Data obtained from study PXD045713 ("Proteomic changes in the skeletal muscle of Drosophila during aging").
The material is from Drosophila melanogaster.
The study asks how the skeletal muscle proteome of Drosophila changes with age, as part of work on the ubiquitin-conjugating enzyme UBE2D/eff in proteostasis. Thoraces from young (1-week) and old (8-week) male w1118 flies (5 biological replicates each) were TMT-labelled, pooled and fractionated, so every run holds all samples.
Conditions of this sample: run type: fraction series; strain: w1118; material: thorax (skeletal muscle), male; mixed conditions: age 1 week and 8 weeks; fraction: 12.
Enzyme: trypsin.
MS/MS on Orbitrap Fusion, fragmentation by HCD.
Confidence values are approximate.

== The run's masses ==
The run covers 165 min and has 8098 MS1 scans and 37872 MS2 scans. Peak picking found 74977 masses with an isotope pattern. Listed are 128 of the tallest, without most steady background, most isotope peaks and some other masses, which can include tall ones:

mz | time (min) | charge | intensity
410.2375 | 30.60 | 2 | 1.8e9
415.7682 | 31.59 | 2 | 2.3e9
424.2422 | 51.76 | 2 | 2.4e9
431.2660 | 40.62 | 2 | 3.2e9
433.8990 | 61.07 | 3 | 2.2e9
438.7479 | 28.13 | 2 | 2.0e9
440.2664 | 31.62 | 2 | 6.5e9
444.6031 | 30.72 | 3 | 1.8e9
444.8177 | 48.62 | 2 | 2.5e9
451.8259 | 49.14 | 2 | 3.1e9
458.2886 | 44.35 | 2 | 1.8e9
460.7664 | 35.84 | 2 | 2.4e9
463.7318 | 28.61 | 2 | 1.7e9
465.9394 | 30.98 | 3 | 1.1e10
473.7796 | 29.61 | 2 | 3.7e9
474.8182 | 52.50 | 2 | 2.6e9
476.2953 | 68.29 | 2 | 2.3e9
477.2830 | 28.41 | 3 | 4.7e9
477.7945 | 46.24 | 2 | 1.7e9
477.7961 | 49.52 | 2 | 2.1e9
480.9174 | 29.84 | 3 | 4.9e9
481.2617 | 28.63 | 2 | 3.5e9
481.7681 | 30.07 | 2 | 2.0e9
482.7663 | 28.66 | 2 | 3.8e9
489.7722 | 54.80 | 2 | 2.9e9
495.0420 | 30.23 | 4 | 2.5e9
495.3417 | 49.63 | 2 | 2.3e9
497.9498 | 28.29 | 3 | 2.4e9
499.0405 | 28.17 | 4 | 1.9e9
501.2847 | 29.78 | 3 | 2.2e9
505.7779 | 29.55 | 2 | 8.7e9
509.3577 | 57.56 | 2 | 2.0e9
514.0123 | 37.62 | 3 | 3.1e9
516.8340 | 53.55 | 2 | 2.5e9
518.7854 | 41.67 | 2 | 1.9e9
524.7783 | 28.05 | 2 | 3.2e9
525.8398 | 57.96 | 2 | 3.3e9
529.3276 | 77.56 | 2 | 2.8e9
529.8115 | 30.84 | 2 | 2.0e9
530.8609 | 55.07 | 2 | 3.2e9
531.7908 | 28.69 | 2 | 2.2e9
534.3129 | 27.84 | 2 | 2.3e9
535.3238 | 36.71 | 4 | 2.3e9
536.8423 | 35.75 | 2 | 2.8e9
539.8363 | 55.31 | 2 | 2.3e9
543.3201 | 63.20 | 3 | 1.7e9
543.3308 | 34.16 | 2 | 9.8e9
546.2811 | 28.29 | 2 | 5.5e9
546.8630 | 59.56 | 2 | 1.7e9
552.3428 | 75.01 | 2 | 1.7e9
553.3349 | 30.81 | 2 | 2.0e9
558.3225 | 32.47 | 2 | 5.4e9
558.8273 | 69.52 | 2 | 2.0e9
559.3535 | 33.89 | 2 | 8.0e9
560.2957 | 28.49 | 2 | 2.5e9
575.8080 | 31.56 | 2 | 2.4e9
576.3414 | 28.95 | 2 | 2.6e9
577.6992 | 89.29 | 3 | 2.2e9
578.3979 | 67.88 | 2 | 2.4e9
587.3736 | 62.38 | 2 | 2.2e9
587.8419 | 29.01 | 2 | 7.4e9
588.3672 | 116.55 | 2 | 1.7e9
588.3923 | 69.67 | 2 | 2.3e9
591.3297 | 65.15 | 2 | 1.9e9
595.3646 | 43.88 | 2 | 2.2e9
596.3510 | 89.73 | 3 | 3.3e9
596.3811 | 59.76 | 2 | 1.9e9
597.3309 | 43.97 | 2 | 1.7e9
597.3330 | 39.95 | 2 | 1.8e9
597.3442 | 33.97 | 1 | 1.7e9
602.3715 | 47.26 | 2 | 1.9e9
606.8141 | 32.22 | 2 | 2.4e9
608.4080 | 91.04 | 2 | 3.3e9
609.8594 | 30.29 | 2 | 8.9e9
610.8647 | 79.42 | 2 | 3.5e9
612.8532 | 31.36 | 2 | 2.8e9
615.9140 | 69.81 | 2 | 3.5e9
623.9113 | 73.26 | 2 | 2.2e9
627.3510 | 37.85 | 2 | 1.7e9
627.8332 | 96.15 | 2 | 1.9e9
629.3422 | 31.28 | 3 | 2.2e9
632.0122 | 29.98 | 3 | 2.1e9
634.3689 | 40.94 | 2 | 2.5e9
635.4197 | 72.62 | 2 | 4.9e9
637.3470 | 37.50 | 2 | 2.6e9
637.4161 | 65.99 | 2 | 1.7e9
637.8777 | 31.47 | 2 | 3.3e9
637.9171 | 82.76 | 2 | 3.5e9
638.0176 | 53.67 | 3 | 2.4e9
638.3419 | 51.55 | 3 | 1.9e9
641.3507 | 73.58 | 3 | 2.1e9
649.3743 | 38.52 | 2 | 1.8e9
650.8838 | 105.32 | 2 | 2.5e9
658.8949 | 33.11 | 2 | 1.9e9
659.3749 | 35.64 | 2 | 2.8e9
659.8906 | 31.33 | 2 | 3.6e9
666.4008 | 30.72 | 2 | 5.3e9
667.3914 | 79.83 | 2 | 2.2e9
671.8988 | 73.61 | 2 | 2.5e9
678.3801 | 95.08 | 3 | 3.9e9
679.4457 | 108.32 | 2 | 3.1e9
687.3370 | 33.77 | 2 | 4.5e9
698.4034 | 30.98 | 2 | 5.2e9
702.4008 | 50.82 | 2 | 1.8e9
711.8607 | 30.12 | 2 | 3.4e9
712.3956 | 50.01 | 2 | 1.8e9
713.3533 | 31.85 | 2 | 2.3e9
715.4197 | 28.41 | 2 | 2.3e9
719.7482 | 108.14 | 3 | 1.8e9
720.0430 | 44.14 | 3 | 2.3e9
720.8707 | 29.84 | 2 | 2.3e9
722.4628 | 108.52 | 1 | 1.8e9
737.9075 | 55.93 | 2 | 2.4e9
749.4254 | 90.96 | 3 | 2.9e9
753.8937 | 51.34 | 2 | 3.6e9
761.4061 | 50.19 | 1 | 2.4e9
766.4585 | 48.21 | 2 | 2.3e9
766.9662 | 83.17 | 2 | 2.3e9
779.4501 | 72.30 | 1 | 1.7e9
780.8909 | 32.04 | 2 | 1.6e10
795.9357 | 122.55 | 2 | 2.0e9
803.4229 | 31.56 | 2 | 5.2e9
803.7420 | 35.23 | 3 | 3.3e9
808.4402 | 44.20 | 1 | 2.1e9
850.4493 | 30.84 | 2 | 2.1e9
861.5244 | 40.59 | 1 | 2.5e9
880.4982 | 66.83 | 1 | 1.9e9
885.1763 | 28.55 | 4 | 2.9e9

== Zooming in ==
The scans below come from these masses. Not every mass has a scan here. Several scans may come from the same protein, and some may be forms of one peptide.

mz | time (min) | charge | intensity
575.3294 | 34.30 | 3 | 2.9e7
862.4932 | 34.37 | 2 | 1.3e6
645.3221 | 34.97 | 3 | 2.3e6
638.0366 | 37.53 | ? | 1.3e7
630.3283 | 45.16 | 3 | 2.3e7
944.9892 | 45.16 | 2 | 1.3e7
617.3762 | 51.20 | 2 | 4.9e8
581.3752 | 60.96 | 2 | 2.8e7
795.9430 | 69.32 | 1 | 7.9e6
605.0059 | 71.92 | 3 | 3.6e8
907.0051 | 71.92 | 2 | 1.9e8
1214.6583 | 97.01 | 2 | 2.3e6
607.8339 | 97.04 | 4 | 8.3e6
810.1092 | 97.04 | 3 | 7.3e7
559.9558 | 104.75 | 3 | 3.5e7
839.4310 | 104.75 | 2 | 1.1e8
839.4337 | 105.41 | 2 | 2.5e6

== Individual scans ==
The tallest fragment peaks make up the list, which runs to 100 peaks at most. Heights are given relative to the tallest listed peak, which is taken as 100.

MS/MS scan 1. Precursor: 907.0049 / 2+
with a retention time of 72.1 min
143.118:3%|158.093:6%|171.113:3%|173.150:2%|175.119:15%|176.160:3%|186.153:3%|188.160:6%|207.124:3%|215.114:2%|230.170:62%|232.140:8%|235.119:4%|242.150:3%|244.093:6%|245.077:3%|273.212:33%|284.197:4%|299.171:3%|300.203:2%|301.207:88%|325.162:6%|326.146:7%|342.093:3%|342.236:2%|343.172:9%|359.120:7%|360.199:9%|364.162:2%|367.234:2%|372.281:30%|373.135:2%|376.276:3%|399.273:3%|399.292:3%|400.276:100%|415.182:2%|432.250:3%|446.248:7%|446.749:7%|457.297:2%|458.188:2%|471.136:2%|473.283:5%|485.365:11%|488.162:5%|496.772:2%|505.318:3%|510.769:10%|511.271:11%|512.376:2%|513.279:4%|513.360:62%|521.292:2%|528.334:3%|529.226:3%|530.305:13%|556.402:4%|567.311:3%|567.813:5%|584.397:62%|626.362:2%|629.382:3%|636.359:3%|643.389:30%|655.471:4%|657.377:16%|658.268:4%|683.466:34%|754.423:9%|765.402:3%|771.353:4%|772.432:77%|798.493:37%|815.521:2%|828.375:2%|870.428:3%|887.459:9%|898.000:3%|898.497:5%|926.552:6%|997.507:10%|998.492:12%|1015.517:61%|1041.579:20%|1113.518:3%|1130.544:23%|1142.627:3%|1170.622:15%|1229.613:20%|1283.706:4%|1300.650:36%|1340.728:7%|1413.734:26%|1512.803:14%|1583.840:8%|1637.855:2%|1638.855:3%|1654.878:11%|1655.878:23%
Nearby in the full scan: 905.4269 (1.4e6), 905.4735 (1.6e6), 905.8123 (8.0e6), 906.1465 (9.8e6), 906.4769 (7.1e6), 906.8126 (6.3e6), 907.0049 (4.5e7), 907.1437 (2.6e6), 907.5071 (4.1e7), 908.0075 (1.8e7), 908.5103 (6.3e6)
Likeliest peptide: [TMT6plex]-AVIAVDQDELGIQGR - near certain, 99%
From: Alpha-galactosidase (CT24026, Q7K127)
Peaks accounted for: b2 (400.28), b1 (301.21), y7 (772.43), b3 (513.36), cleaved tag (230.17), b4 (584.40), y9 (1015.52), b6 (798.49), y12 (1300.65), b5 (683.47), a1 (273.21), y6 (643.39), a2 (372.28), y13 (1413.73), y10 (1130.54), b8 (1041.58), y11 (1229.61), y1 (175.12), b9 (1170.62), y14 (1512.80), y5 (530.31), y9-17 (998.49), a3 (485.37), y9-18 (997.51), y3 (360.20), y8 (887.46), y7-18 (754.42), y3-17 (343.17), y2 (232.14), b11 (1340.73), DQD internal (359.12), y1-17 (158.09), b7 (926.55), DQ internal (244.09), parent-17^2 (898.50), y4 (473.28), DQDE internal (488.16), b10 (1283.71), a5 (655.47), a4 (556.40), VIA internal (284.20), y5-17 (513.28), y10-17 (1113.52), parent-18^2 (898.00), GIQ internal (299.17), AV-28 internal (143.12), y8-17 (870.43), IQ internal (242.15), DE internal (245.08), AV internal (171.11), a9 (1142.63), QDE internal (373.14), y6-17 (626.36), DELG internal (415.18), VDQD internal (458.19), y2-17 (215.11)

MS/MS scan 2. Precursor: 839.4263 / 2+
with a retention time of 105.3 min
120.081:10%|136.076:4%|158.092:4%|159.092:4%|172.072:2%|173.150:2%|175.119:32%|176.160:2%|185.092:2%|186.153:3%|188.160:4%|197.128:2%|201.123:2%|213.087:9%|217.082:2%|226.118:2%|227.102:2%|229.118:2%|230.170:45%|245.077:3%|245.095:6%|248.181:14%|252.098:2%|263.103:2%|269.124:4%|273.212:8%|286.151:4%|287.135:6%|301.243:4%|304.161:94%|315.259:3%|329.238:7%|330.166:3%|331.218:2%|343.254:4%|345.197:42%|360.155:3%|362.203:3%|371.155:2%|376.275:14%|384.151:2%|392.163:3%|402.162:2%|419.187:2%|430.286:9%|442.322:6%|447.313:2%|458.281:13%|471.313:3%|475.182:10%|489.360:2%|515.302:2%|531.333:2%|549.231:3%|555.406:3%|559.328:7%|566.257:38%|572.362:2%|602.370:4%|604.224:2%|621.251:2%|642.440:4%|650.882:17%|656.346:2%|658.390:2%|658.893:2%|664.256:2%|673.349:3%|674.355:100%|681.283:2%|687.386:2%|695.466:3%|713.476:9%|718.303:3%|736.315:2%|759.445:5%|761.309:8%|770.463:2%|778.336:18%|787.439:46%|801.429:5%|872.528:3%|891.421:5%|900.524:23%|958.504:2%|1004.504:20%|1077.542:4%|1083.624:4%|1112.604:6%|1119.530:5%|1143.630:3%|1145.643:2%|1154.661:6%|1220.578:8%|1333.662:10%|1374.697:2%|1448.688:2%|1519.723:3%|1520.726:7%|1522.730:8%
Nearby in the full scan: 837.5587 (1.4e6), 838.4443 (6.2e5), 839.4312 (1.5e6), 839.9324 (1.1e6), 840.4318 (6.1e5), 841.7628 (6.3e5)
Likeliest peptide: [TMT6plex]-DITDIIPDFDER - near certain, 99%
From: Microtubule-associated protein futsch (futsch, Q9W596)
Peaks accounted for: b4 (674.36), y2 (304.16), b5 (787.44), cleaved tag (230.17), b1 (345.20), y4 (566.26), y1 (175.12), b6 (900.52), y8 (1004.50), y6 (778.34), b2 (458.28), PDFD internal (475.18), y11 (1333.66), imm F (120.08), PD internal (213.09), a2 (430.29), y10 (1220.58), y6-17 (761.31), b3 (559.33), b8 (1112.60), y2-17 (287.14), y7 (891.42), y9 (1119.53), a5 (759.45), y1-17 (158.09), y2-18 (286.15), a6 (872.53), PDF internal (360.16), DE internal (245.08), ITD internal (330.17), y4-17 (549.23), b4-18 (656.35), y3-17 (402.16), PDFDE internal (604.22), DI-28 internal (201.12), DF internal (263.10), DI internal (229.12), y5-17 (664.26), PD-28 internal (185.09), y3 (419.19), b10 (1374.70), TD internal (217.08), y5 (681.28), a3 (531.33)

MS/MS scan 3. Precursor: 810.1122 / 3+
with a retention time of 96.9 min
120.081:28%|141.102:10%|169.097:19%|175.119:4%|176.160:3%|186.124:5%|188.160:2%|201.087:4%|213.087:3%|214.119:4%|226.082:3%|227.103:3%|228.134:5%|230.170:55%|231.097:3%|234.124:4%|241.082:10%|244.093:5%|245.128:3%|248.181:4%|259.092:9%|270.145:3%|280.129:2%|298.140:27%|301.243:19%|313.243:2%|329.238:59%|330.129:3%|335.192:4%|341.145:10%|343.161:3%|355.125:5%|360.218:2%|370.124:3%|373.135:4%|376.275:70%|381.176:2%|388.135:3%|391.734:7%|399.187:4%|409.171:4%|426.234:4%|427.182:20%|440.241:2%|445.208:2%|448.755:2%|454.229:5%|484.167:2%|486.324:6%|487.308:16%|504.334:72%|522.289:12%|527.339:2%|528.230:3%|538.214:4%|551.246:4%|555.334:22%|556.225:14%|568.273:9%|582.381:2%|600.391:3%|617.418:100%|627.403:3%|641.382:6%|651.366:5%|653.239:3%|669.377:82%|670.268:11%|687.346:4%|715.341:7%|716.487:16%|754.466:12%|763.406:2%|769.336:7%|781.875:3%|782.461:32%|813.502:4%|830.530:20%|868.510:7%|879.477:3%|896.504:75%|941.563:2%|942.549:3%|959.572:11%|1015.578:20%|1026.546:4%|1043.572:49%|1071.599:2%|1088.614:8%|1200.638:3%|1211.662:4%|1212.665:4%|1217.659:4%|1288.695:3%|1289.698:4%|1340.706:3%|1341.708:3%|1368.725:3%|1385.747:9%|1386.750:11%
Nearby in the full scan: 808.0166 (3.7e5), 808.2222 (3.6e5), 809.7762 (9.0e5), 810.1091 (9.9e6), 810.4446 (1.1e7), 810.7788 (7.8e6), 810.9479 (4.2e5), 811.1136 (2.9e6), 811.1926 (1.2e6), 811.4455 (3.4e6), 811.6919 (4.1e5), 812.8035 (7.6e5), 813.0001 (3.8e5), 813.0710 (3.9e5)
Likeliest peptide: [TMT6plex]-VPENINFPAEEENVLQK[TMT6plex] - near certain, 99%
From: Isoleucine--tRNA ligase, cytoplasmic (IleRS, Q8MSW0)
Peaks accounted for: y3 (617.42), b4 (669.38), b6 (896.50), y2 (504.33), y1 (376.28), b1 (329.24), cleaved tag (230.17), b7 (1043.57), b5 (782.46), imm F (120.08), PAE internal (298.14), b3 (555.33), a7 (1015.58), PAEE internal (427.18), y5 (830.53), PA internal (169.10), a1 (301.24), y2-17 (487.31), y4 (716.49), PAEEE internal (556.23), a5 (754.47), PAEEEN internal (670.27), y6 (959.57), y10 iso1 (1386.75), PA-28 internal (141.10), PEN internal (341.15), EE-18 internal (241.08), EE internal (259.09), PENIN internal (568.27), y10 (1385.75), y7 (1088.61), a6 (868.51), PENINF internal (715.34), y2-18 (486.32), a4 (641.38), EN internal (244.09), NI internal (228.13), NV-28 internal (186.12), PENI internal (454.23), b4-18 (651.37), EEN-18 internal (355.13), b7-17 (1026.55), AE internal (201.09), b9 iso1 (1212.67), b9 (1211.66), NV internal (214.12), y8 (1217.66), y9 iso1 (1289.70), EEN internal (373.14), y5-17 (813.50), b10 iso1 (1341.71), y9 (1288.70), y10-17 (1368.73), PE internal (227.10), y6-17 (942.55), AEE internal (330.13), y3-17 (600.39), EN-18 internal (226.08), EE-28 internal (231.10), b6-17 (879.48), b10 (1340.71), ENV internal (343.16), EEE-18 internal (370.12), FP internal (245.13), EEE internal (388.14), y8-17 (1200.64), FPAE internal (445.21), y6-18 (941.56), PAE-18 internal (280.13), a3 (527.34)

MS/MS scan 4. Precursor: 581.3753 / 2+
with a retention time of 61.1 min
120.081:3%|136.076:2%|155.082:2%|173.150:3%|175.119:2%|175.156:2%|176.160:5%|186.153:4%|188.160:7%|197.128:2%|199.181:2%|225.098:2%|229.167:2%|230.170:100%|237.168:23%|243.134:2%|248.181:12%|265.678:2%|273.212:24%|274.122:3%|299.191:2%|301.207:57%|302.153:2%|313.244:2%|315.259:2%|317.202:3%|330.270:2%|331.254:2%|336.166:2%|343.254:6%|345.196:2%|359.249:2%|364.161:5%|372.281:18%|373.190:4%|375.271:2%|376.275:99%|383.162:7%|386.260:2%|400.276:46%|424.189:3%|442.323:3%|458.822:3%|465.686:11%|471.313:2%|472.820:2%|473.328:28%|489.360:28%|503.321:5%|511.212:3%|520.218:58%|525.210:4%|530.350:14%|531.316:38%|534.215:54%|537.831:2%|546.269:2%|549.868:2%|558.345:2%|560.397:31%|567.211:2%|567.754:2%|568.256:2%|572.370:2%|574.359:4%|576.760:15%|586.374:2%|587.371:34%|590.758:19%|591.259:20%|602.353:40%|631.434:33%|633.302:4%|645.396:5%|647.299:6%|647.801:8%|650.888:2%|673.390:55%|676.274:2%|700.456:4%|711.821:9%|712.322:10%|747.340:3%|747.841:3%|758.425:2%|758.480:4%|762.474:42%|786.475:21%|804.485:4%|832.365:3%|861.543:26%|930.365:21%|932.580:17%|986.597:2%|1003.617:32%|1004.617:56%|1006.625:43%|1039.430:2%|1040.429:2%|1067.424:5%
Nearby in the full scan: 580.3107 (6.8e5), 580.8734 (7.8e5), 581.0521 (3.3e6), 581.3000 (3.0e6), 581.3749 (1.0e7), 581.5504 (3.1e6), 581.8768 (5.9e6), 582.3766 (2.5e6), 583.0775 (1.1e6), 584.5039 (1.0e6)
Likeliest peptide: [TMT6plex]-AVMAAIK[TMT6plex] - near certain, 99%
From: Isoleucine--tRNA ligase, cytoplasmic (IleRS, Q8MSW0)
Peaks accounted for: cleaved tag (230.17), y1 (376.28), b1 (301.21), b5 (673.39), b2 (400.28), y5 (762.47), b4 (602.35), b3 (531.32), y4 (631.43), y3 (560.40), y2 (489.36), y6 (861.54), a1 (273.21), b6 (786.48), a2 (372.28), a3 (503.32), a5 (645.40), a4 (574.36), VMAA internal (373.19), a6 (758.48), MAA internal (274.12), VMA internal (302.15), y1-17 (359.25), parent-18^2 (572.37)

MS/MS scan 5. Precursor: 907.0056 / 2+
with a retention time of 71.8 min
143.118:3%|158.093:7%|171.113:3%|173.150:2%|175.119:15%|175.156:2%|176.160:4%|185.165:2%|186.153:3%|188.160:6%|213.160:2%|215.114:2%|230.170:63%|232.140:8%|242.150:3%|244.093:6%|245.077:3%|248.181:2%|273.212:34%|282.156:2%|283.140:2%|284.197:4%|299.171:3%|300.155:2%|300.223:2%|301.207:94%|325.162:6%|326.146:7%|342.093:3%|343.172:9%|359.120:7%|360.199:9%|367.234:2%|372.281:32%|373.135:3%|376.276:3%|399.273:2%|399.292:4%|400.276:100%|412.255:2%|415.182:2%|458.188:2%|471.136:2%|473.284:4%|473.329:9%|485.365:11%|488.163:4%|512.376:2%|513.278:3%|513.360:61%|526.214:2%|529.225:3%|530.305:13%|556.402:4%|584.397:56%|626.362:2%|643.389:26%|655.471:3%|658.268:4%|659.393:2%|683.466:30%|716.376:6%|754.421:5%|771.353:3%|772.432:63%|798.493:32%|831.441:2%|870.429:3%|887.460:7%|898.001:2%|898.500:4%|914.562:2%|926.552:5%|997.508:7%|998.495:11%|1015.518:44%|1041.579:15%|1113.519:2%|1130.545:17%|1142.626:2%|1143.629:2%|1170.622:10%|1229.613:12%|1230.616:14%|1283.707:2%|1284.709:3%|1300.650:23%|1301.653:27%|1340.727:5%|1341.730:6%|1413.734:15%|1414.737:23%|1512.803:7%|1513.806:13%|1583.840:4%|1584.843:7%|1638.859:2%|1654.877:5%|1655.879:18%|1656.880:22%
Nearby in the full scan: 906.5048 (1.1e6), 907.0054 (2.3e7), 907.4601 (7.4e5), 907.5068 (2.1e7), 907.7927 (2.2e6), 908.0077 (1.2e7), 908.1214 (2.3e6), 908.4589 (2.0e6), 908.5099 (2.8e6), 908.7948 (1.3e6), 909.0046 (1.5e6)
Same precursor as scan 1 and at about the same time. Recurring here: that scan's y7, y8, y9, y10, y11, y12, y13 and y14.
Likeliest peptide: [TMT6plex]-AVIAVDQDELGIQGR - near certain, 99%
From: Alpha-galactosidase (CT24026, Q7K127)
Peaks accounted for: b2 (400.28), b1 (301.21), cleaved tag (230.17), y7 (772.43), b3 (513.36), b4 (584.40), y9 (1015.52), a1 (273.21), b6 (798.49), a2 (372.28), b5 (683.47), y12 iso1 (1301.65), y6 (643.39), y12 (1300.65), y13 iso1 (1414.74), y10 (1130.55), y13 (1413.73), y1 (175.12), b8 (1041.58), y11 iso1 (1230.62), y5 (530.31), y14 iso1 (1513.81), y11 (1229.61), a3 (485.37), y9-17 (998.50), b9 (1170.62), y3 (360.20), y3-17 (343.17), y2 (232.14), y14 (1512.80), y1-17 (158.09), DQD internal (359.12), y9-18 (997.51), y8 (887.46), b11 iso1 (1341.73), DQ internal (244.09), y7-18 (754.42), b11 (1340.73), b7 (926.55), y4 (473.28), parent-17^2 (898.50), DQDE internal (488.16), VIA internal (284.20), a4 (556.40), AV-28 internal (143.12), GIQ internal (299.17), y5-17 (513.28), y8-17 (870.43), a5 (655.47), IQ internal (242.15), b10 iso1 (1284.71), AV internal (171.11), QDE internal (373.14), DE internal (245.08), y10-17 (1113.52), y6-17 (626.36), VDQD internal (458.19), DELG internal (415.18), b10 (1283.71), ELG internal (300.16), VI internal (213.16), LGIQ internal (412.26), VI-28 internal (185.17), y2-17 (215.11), a9 iso1 (1143.63), a9 (1142.63), parent-18^2 (898.00)

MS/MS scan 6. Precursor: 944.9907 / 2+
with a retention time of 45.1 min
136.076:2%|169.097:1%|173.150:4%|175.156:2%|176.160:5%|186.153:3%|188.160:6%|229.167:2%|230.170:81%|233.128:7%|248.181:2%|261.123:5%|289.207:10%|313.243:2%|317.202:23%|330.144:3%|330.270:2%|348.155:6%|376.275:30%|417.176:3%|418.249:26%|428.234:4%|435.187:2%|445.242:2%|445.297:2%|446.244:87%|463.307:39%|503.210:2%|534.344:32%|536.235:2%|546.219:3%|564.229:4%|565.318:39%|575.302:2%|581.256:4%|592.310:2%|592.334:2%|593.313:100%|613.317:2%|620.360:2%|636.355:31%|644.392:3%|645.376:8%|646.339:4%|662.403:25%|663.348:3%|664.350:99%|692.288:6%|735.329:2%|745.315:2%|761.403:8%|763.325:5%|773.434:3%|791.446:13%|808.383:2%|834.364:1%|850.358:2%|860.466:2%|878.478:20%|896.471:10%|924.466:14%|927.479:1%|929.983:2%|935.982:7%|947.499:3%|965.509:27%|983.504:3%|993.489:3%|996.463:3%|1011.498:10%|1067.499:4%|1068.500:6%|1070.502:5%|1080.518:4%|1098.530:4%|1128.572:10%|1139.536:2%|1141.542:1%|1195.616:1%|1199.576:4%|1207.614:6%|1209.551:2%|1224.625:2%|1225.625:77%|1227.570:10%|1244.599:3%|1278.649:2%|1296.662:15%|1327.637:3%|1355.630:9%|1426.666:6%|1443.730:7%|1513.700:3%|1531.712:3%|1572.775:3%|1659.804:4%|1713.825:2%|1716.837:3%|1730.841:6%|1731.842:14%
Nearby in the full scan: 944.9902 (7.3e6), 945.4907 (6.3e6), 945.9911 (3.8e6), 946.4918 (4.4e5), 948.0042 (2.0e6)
Likeliest peptide: [TMT6plex]-SEFAPYSSEQASK[TMT6plex] - near certain, 99%
From: Isoleucine--tRNA ligase, cytoplasmic (IleRS, Q8MSW0)
Peaks accounted for: b3 (593.31), b4 (664.35), b2 (446.24), cleaved tag (230.17), y9 (1225.63), y2 (463.31), a3 (565.32), y3 (534.34), a4 (636.36), y1 (376.28), y7 (965.51), a2 (418.25), y4 (662.40), b1 (317.20), y6 (878.48), y10 (1296.66), b6 (924.47), y5 (791.45), b9 (1227.57), a1 (289.21), b7 (1011.50), a6 (896.47), y8 (1128.57), b10 (1355.63), b5 (761.40), y4-17 (645.38), parent-18^2 (935.98), y11 (1443.73), PY-28 internal (233.13), PYSSEQ internal (692.29), b11 (1426.67), EFA internal (348.16), y9-18 (1207.61), PY internal (261.12), b2-18 (428.23), b8 (1098.53), PYSSE internal (564.23), a9 (1199.58), b4-18 (646.34), b8-18 (1080.52), a7 (983.50), a10 (1327.64), b12 (1513.70), EFA-18 internal (330.14), y5-18 (773.43), y4-18 (644.39), y7-18 (947.50), y12 (1572.78), b7-18 (993.49), b9-18 (1209.55), b3-18 (575.30), PYSS internal (435.19), y9^2 (613.32), y6-18 (860.47), y2-18 (445.30), y10-18 (1278.65), imm Y (136.08), AP internal (169.10)

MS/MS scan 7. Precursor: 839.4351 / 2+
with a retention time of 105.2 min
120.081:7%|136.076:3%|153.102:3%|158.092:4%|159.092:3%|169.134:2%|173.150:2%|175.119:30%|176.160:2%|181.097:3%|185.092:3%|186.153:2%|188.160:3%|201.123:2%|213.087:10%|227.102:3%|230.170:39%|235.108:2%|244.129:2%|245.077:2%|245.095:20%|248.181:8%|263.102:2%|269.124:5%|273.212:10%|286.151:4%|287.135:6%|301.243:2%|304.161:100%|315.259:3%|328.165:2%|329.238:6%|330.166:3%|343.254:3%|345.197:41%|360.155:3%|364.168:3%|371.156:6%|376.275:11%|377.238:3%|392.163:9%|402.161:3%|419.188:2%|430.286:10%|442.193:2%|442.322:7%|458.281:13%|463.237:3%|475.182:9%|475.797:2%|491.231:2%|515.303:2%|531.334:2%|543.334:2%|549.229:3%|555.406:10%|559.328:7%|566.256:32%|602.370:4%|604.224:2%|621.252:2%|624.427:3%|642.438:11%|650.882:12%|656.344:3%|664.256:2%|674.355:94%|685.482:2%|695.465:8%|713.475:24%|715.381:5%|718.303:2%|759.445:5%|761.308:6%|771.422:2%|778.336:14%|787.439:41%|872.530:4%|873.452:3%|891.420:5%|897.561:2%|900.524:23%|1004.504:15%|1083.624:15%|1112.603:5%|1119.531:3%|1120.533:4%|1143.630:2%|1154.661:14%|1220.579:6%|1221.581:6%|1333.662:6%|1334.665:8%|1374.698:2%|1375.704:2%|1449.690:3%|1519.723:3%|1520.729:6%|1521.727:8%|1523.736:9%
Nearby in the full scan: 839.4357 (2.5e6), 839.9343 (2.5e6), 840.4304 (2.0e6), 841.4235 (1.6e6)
Same precursor as scan 2 and at about the same time. The peaks in common include that scan's y3, y4, y6, y7, y8, y9, y10 and y11.
Likeliest peptide: [TMT6plex]-DITDIIPDFDER - very likely, 90%
From: Microtubule-associated protein futsch (futsch, Q9W596)
Peaks accounted for: y2 (304.16), b4 (674.36), b1 (345.20), b5 (787.44), cleaved tag (230.17), y4 (566.26), y1 (175.12), b6 (900.52), y8 (1004.50), y6 (778.34), b2 (458.28), a2 (430.29), PD internal (213.09), PDFD internal (475.18), y11 iso1 (1334.67), imm F (120.08), b3 (559.33), y10 iso1 (1221.58), y11 (1333.66), y2-17 (287.14), y6-17 (761.31), y10 (1220.58), b8 (1112.60), a5 (759.45), y7 (891.42), y1-17 (158.09), y9 iso1 (1120.53), a6 (872.53), y2-18 (286.15), ITD internal (330.17), PDF internal (360.16), PD-28 internal (185.09), b4-18 (656.34), y9 (1119.53), y3-17 (402.16), y4-17 (549.23), DE internal (245.08), PDFDE internal (604.22), DF internal (263.10), y3 (419.19), a3 (531.33), b10 iso1 (1375.70), b10 (1374.70), DF-28 internal (235.11), y5-17 (664.26)

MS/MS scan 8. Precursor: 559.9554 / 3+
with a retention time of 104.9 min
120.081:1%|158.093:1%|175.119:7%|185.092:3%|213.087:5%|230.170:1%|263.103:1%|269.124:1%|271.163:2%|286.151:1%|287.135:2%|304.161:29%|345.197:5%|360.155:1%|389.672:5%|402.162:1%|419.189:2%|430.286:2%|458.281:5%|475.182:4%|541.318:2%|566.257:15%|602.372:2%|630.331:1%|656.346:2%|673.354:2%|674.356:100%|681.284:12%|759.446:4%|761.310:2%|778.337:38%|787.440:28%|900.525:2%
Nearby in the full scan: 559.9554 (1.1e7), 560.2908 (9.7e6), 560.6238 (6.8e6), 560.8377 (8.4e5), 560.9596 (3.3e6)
Same neutral mass as scan 2, in a different charge state and at about the same time. The peaks in common include that scan's b5, b6, y1, y2, y3, y4, y5 and y6.
Likeliest peptide: [TMT6plex]-DITDIIPDFDER - near certain, 99%
From: Microtubule-associated protein futsch (futsch, Q9W596)
Peaks accounted for: b4 (674.36), y6 (778.34), y2 (304.16), b5 (787.44), y4 (566.26), y5 (681.28), y1 (175.12), PD internal (213.09), b1 (345.20), y6^2 (389.67), b2 (458.28), a5 (759.45), PDFD internal (475.18), PD-28 internal (185.09), b6 (900.53), y6-17 (761.31), y2-17 (287.14), b3-18 (541.32), b4-18 (656.35), y3 (419.19), a2 (430.29), cleaved tag (230.17), PDF internal (360.16), y3-17 (402.16), imm F (120.08), y2-18 (286.15), DF internal (263.10), y1-17 (158.09)

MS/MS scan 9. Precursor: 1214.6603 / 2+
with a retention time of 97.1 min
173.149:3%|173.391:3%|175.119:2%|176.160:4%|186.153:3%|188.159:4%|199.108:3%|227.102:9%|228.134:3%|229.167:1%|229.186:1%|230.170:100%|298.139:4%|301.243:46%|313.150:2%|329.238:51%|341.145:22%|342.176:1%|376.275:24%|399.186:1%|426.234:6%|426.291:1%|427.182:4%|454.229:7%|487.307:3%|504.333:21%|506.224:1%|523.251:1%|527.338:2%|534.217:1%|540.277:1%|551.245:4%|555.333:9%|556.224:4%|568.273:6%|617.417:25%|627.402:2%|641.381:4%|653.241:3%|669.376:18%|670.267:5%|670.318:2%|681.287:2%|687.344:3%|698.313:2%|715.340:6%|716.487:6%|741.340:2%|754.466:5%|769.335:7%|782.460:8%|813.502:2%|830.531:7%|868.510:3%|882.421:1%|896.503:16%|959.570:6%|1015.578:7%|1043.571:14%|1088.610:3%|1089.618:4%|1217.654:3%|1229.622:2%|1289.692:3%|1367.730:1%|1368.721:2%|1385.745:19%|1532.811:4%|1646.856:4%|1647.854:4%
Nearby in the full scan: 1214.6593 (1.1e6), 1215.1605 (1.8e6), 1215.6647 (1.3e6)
Same neutral mass as scan 3, at another charge and at about the same time. The peaks in common include that scan's y2, y3, y4, y5, y6, y7, y8 and y10.
Likeliest peptide: [TMT6plex]-VPENINFPAEEENVLQK[TMT6plex] - near certain, 99%
From: Isoleucine--tRNA ligase, cytoplasmic (IleRS, Q8MSW0)
Peaks accounted for: cleaved tag (230.17), b1 (329.24), a1 (301.24), y3 (617.42), y1 (376.28), PEN internal (341.15), y2 (504.33), y10 (1385.75), b4 (669.38), b6 (896.50), b7 (1043.57), b3 (555.33), PE internal (227.10), b5 (782.46), PENI internal (454.23), y5 (830.53), a7 (1015.58), PENIN internal (568.27), PENINF internal (715.34), y6 (959.57), y4 (716.49), a5 (754.47), PAEEEN internal (670.27), PAEEE internal (556.22), y11 (1532.81), y12 iso1 (1647.85), y7 iso1 (1089.62), PAEE internal (427.18), a4 (641.38), PAE internal (298.14), y12 (1646.86), a6 (868.51), NI internal (228.13), y7 (1088.61), y2-17 (487.31), y8 (1217.65), PE-28 internal (199.11), a3 (527.34), y5-17 (813.50), y10-17 (1368.72), y10-18 (1367.73), b2 (426.29), NIN internal (342.18)

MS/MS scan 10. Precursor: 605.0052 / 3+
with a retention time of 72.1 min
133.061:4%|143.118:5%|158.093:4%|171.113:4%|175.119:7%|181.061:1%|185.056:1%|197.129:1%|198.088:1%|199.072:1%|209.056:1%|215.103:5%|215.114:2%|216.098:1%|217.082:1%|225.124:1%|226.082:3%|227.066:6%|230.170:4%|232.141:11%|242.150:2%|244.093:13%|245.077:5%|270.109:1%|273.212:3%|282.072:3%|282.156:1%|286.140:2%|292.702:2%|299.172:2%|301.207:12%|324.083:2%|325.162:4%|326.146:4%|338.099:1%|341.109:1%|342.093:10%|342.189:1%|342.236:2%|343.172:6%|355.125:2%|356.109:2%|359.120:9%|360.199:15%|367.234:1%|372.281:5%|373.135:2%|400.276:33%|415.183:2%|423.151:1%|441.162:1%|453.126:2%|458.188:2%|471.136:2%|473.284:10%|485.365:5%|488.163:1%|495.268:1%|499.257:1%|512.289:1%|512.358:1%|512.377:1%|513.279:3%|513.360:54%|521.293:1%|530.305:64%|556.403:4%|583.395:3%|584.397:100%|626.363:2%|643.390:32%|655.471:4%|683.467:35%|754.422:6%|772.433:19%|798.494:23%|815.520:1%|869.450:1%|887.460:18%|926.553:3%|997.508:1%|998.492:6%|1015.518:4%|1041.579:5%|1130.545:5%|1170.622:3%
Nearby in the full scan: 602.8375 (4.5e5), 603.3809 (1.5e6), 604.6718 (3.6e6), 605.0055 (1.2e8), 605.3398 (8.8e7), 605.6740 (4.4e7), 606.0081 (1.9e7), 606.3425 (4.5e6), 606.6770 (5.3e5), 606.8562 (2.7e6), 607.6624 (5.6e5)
Same neutral mass as scan 1, at another charge and at about the same time. The peaks in common include scan 1's y3, y4, y5, y6, y7, y8, y9 and y10.
Likeliest peptide: [TMT6plex]-AVIAVDQDELGIQGR - near certain, 99%
From: Alpha-galactosidase (CT24026, Q7K127)
Peaks accounted for: b4 (584.40), y5 (530.31), b3 (513.36), b5 (683.47), b2 (400.28), y6 (643.39), b6 (798.49), y7 (772.43), y8 (887.46), y3 (360.20), DQ internal (244.09), b1 (301.21), y2 (232.14), y4 (473.28), DQD internal (359.12), y1 (175.12), y7-18 (754.42), y3-17 (343.17), DE-18 internal (227.07), y9-17 (998.49), a2 (372.28), DE internal (245.08), b8 (1041.58), y10 (1130.55), AV-28 internal (143.12), VD internal (215.10), a3 (485.37), cleaved tag (230.17), a4 (556.40), y9 (1015.52), y1-17 (158.09), AV internal (171.11), a5 (655.47), b9 (1170.62), y5-17 (513.28), b7 (926.55), a1 (273.21), AVD internal (286.14), GIQ internal (299.17), DELG internal (415.18), QDE internal (373.14), y2-17 (215.11), IQ internal (242.15), QDE-18 internal (355.13), VDQD internal (458.19), y6-17 (626.36), y9-18^2 (499.26), y9-18 (997.51), y3-18 (342.19), DE-28 internal (217.08), DQDE internal (488.16), y8-18 (869.45), DQ-28 internal (216.10)

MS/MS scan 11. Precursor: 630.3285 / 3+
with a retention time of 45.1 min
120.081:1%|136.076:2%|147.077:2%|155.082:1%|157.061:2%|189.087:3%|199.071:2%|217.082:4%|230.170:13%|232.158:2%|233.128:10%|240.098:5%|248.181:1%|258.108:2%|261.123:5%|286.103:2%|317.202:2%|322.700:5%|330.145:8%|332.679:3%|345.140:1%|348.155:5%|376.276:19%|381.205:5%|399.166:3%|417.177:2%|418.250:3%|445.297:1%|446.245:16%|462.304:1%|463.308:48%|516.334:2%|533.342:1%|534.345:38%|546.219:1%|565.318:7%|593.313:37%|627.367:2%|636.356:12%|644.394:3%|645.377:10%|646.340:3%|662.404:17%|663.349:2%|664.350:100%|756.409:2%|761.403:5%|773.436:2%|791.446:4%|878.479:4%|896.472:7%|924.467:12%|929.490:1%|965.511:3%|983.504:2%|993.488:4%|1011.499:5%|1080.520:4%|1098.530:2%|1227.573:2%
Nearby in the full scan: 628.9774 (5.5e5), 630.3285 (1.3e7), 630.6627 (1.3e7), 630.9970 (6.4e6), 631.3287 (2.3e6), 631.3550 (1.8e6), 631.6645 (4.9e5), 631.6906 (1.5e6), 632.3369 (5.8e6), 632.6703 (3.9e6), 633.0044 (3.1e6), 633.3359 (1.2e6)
The same neutral mass as scan 6, at another charge and at about the same time. Shared peaks include scan 6's b9, y1, y2, y3, y4, y5, y6 and y7.
Likeliest peptide: [TMT6plex]-SEFAPYSSEQASK[TMT6plex] - near certain, 99%
From: Isoleucine--tRNA ligase, cytoplasmic (IleRS, Q8MSW0)
Peaks accounted for: b4 (664.35), y2 (463.31), y3 (534.35), b3 (593.31), y1 (376.28), y4 (662.40), b2 (446.25), cleaved tag (230.17), b6 (924.47), a4 (636.36), y4-17 (645.38), PY-28 internal (233.13), EFA-18 internal (330.15), a3 (565.32), a6 (896.47), PY internal (261.12), EQ-18 internal (240.10), y4-18^2 (322.70), b7 (1011.50), EFA internal (348.16), b5 (761.40), y5 (791.45), b7-18 (993.49), b8-18 (1080.52), y6 (878.48), SE internal (217.08), y7 (965.51), SE-28 internal (189.09), y4-18 (644.39), b4-18 (646.34), a2 (418.25), b1 (317.20), y5-18 (773.44), b9 (1227.57), a7 (983.50), SE-18 internal (199.07), y3-18 (516.33), b8 (1098.53), EQ internal (258.11), imm Y (136.08), y2^2 (232.16), y2-18 (445.30), SEQ internal (345.14), imm F (120.08)

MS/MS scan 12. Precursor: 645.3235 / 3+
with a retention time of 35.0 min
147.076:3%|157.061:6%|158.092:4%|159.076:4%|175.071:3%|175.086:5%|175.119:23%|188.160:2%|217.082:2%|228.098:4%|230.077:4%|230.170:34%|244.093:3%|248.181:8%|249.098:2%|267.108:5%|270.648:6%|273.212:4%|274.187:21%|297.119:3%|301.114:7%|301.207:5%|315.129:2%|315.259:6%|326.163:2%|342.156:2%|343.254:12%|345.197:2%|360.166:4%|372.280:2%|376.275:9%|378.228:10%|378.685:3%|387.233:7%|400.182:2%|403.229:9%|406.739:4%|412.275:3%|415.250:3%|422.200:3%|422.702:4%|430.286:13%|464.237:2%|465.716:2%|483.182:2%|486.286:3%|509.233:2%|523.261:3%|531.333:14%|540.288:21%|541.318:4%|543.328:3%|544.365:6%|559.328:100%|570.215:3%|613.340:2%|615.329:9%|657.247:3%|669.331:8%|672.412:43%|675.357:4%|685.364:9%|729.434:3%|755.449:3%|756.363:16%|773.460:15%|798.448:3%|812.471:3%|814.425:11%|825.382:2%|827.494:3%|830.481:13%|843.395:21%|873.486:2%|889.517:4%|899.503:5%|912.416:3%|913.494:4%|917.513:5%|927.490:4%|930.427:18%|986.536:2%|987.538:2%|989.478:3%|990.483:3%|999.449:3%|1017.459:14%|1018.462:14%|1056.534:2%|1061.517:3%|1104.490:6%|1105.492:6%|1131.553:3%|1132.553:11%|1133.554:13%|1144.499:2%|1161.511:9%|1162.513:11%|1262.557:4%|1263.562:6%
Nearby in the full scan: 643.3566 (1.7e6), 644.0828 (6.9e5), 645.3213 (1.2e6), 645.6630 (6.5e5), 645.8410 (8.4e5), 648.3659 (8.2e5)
Likeliest peptide: [TMT6plex]-ISEITGSSSSSEHEVR - very likely, 90%
From: FI02871p (CG9686-RA, B3DML7)
Peaks accounted for: b3 (559.33), b4 (672.41), cleaved tag (230.17), y1 (175.12), y7 (843.40), y2 (274.19), y4 (540.29), y8 (930.43), y6 (756.36), b5 (773.46), a3 (531.33), y9 iso1 (1018.46), y9 (1017.46), b6 (830.48), b2 (430.29), b1 (343.25), y11 iso1 (1162.51), y11 (1161.51), y3 (403.23), y5 (669.33), SS-18 internal (157.06), a1 (315.26), y10 iso1 (1105.49), y10 (1104.49), y4^2 (270.65), y12 iso1 (1263.56), b7-18 (899.50), EH internal (267.11), b7 (917.51), TG internal (159.08), y12 (1262.56), y1-17 (158.09), a7 (889.52), b3-18 (541.32), b2-18 (412.28), SS internal (175.07), b6-18 (812.47), y4-17 (523.26), y7^2 (422.20), SS-28 internal (147.08), y8-18 (912.42), b5-18 (755.45), y9-18 (999.45), y6^2 (378.69), y8^2 (465.72), y9^2 (509.23), EH-18 internal (249.10), SEHE internal (483.18), b8-18 iso1 (987.54), SE internal (217.08), y7-18 (825.38), b8-18 (986.54), y5-18^2 (326.16)

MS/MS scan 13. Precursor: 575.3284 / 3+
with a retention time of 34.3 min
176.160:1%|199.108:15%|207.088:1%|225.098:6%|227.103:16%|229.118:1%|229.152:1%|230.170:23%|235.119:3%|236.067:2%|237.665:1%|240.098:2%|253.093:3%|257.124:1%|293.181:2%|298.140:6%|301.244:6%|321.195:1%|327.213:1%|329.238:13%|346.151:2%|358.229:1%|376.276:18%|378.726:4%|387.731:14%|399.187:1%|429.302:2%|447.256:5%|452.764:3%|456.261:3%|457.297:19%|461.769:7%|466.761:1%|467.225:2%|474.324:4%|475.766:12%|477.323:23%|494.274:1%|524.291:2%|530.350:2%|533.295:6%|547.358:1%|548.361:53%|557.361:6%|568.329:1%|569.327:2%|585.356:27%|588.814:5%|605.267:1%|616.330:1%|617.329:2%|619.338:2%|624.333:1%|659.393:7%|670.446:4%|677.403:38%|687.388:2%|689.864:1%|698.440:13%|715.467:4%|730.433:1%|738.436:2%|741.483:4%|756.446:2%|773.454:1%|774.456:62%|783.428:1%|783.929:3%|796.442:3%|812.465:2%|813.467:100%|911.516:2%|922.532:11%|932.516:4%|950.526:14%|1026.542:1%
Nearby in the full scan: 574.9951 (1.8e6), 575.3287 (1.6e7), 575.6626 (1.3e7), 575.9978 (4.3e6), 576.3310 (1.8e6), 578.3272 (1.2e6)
Likeliest peptide: [TMT6plex]-VQQLDHPEATK[TMT6plex] - near certain, 99%
From: Geranylgeranyl pyrophosphate synthase (qm, O61539)
Peaks accounted for: b5 (813.47), y5 (774.46), y3 (548.36), y4 (677.40), b3 (585.36), y2 (477.32), cleaved tag (230.17), b2 (457.30), y1 (376.28), PE internal (227.10), PE-28 internal (199.11), b6 (950.53), y5^2 (387.73), b1 (329.24), b4 (698.44), b6^2 (475.77), a6 (922.53), y4-18 (659.39), a1 (301.24), DH-28 internal (225.10), a3 (557.36), PEA internal (298.14), y6-18^2 (447.26), b8^2 (588.81), a4 (670.45), y5-18^2 (378.73), b6-18 (932.52), DH internal (253.09), HP internal (235.12), b5-17 (796.44), y6^2 (456.26), b7^2 (524.29), y5-18 (756.45), y3-18 (530.35), y6 (911.52), parent-18^3 (569.33), a2 (429.30), b9^2 (624.33), y7 (1026.54), QQ internal (257.12), b6-18^2 (466.76), LD internal (229.12), PEAT internal (399.19), b3-17 (568.33), y10-17^2 (689.86)

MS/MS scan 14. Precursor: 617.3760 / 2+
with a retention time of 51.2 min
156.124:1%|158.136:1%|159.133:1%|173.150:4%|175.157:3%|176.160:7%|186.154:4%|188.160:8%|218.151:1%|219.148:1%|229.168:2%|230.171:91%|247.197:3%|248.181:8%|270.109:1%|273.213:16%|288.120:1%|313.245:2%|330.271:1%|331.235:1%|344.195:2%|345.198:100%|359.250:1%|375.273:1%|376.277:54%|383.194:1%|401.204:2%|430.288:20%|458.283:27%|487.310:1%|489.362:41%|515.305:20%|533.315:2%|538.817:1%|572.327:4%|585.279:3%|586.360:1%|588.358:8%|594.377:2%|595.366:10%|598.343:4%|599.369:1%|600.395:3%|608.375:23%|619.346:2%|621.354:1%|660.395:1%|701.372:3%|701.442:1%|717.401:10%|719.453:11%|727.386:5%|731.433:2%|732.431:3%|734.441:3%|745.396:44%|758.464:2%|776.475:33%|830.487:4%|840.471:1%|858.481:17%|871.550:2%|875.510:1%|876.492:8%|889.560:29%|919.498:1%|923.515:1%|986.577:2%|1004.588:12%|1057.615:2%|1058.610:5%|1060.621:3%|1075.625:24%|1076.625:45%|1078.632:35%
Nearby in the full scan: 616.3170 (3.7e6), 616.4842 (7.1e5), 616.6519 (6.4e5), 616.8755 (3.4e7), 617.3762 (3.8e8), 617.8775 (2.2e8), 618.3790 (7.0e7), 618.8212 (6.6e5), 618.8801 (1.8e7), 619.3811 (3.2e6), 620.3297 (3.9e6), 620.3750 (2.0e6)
Likeliest peptide: [TMT6plex]-DLGTELK[TMT6plex] - likely, 65%
From: FI02871p (CG9686-RA, B3DML7), if the peptide is right
Peaks accounted for: b1 (345.20), cleaved tag (230.17), y1 (376.28), b5 (745.40), y2 (489.36), y5 (776.48), y6 (889.56), b2 (458.28), parent-18^2 (608.38), b3 (515.31), a2 (430.29), b6 (858.48), y4 (719.45), a5 (717.40), b5-18 (727.39), a6 (830.49), b4-18 (598.34), y3-18 (600.40), y5-18 (758.46), LGTE internal (401.20), y6-18 (871.55), GTE-18 internal (270.11), y4-18 (701.44), GTE internal (288.12), y1-17 (359.25), a3 (487.31), b6-18 (840.47)

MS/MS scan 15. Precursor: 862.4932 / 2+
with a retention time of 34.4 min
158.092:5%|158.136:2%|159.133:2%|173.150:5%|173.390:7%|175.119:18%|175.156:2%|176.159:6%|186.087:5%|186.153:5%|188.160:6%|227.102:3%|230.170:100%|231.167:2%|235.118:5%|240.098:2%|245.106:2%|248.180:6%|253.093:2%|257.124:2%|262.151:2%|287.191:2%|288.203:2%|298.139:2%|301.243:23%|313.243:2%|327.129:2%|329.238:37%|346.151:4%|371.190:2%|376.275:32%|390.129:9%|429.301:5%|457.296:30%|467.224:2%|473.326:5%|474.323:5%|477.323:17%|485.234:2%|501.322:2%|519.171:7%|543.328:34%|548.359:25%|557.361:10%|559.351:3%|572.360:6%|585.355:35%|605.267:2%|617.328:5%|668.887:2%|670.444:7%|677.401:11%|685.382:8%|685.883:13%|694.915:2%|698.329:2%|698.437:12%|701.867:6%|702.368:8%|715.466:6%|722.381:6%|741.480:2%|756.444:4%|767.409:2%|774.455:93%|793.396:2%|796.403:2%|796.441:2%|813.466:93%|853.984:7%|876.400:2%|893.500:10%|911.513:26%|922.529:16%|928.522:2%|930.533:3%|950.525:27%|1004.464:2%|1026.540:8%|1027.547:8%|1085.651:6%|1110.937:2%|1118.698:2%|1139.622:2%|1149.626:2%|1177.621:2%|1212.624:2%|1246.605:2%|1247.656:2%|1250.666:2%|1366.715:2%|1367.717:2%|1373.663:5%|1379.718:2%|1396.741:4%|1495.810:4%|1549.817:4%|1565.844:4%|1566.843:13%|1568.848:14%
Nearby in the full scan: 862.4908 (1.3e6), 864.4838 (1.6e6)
The same neutral mass as scan 13, in a different charge state and at about the same time. Shared peaks include scan 13's b6, y1, y2, y3, y4, y5, y6 and y7.
Likeliest peptide: [TMT6plex]-VQQLDHPEATK[TMT6plex] - near certain, 99%
From: Geranylgeranyl pyrophosphate synthase (qm, O61539)
Peaks accounted for: cleaved tag (230.17), b5 (813.47), y5 (774.46), b1 (329.24), b3 (585.36), y1 (376.28), b2 (457.30), b6 (950.53), y6 (911.51), y3 (548.36), a1 (301.24), y2 (477.32), a6 (922.53), b4 (698.44), y4 (677.40), y6-18 (893.50), a3 (557.36), y7 iso1 (1027.55), y7 (1026.54), parent-17^2 (853.98), a4 (670.44), a2 (429.30), HP internal (235.12), y5-18 (756.44), PE internal (227.10), DH internal (253.09), y8 (1139.62), PEA internal (298.14), QQ internal (257.12), y9-17 (1250.67), b5-17 (796.44), QQLD internal (485.23), b9 (1247.66)

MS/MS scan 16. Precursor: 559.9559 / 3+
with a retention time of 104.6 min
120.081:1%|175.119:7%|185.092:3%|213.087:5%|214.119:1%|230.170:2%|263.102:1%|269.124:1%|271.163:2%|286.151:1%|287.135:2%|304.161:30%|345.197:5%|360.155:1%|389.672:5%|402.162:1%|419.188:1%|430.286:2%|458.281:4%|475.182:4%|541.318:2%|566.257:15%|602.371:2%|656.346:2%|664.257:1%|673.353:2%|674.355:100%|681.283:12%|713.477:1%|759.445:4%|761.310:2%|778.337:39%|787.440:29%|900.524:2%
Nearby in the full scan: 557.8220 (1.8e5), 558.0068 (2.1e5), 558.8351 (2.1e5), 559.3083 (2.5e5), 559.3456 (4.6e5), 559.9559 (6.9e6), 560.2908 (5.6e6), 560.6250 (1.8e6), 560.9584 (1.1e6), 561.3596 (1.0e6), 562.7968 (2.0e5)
The same precursor as scan 8 and at about the same time. Shared peaks include that scan's b6, y1, y2, y3, y4, y5, y6 and y6^2.
Likeliest peptide: [TMT6plex]-DITDIIPDFDER - near certain, 99%
From: Microtubule-associated protein futsch (futsch, Q9W596)
Peaks accounted for: b4 (674.36), y6 (778.34), y2 (304.16), b5 (787.44), y4 (566.26), y5 (681.28), y1 (175.12), PD internal (213.09), y6^2 (389.67), b1 (345.20), b2 (458.28), a5 (759.45), PDFD internal (475.18), PD-28 internal (185.09), b6 (900.52), y6-17 (761.31), b4-18 (656.35), b3-18 (541.32), cleaved tag (230.17), y2-17 (287.14), a2 (430.29), y3 (419.19), imm F (120.08), PDF internal (360.16), y3-17 (402.16), DF internal (263.10), y2-18 (286.15), y5-17 (664.26)

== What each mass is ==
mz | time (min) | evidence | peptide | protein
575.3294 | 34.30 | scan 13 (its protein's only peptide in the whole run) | [TMT6plex]-VQQLDHPEATK[TMT6plex] | Geranylgeranyl pyrophosphate synthase (O61539) (rests on one peptide)
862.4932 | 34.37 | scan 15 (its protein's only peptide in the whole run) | [TMT6plex]-VQQLDHPEATK[TMT6plex] | Geranylgeranyl pyrophosphate synthase (O61539) (rests on one peptide)
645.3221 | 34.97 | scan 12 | [TMT6plex]-ISEITGSSSSSEHEVR | FI02871p (B3DML7)
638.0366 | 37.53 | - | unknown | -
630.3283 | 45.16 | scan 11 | [TMT6plex]-SEFAPYSSEQASK[TMT6plex] | IleRS
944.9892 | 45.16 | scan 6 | [TMT6plex]-SEFAPYSSEQASK[TMT6plex] | IleRS
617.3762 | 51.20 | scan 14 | [TMT6plex]-DLGTELK[TMT6plex] (uncertain) | FI02871p (B3DML7), if the peptide is right
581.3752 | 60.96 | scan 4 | [TMT6plex]-AVMAAIK[TMT6plex] | IleRS
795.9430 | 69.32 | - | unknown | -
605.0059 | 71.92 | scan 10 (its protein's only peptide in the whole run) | [TMT6plex]-AVIAVDQDELGIQGR | Alpha-galactosidase (Q7K127) (rests on one peptide)
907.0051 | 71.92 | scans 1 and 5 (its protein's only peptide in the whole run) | [TMT6plex]-AVIAVDQDELGIQGR | Alpha-galactosidase (Q7K127) (rests on one peptide)
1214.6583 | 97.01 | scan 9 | [TMT6plex]-VPENINFPAEEENVLQK[TMT6plex] | IleRS
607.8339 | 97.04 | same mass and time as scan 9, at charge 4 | [TMT6plex]-VPENINFPAEEENVLQK[TMT6plex] | IleRS
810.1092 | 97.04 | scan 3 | [TMT6plex]-VPENINFPAEEENVLQK[TMT6plex] | IleRS
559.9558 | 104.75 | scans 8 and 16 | [TMT6plex]-DITDIIPDFDER | futsch
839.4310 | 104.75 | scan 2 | [TMT6plex]-DITDIIPDFDER | futsch
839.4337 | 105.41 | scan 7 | [TMT6plex]-DITDIIPDFDER | futsch

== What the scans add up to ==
- Scans 3, 4, 6, 9 and 11: 3 peptides of Isoleucine--tRNA ligase, cytoplasmic (IleRS, Q8MSW0). These scans cover residues 13-29, 925-931 and 1061-1073 of its 1229 residues.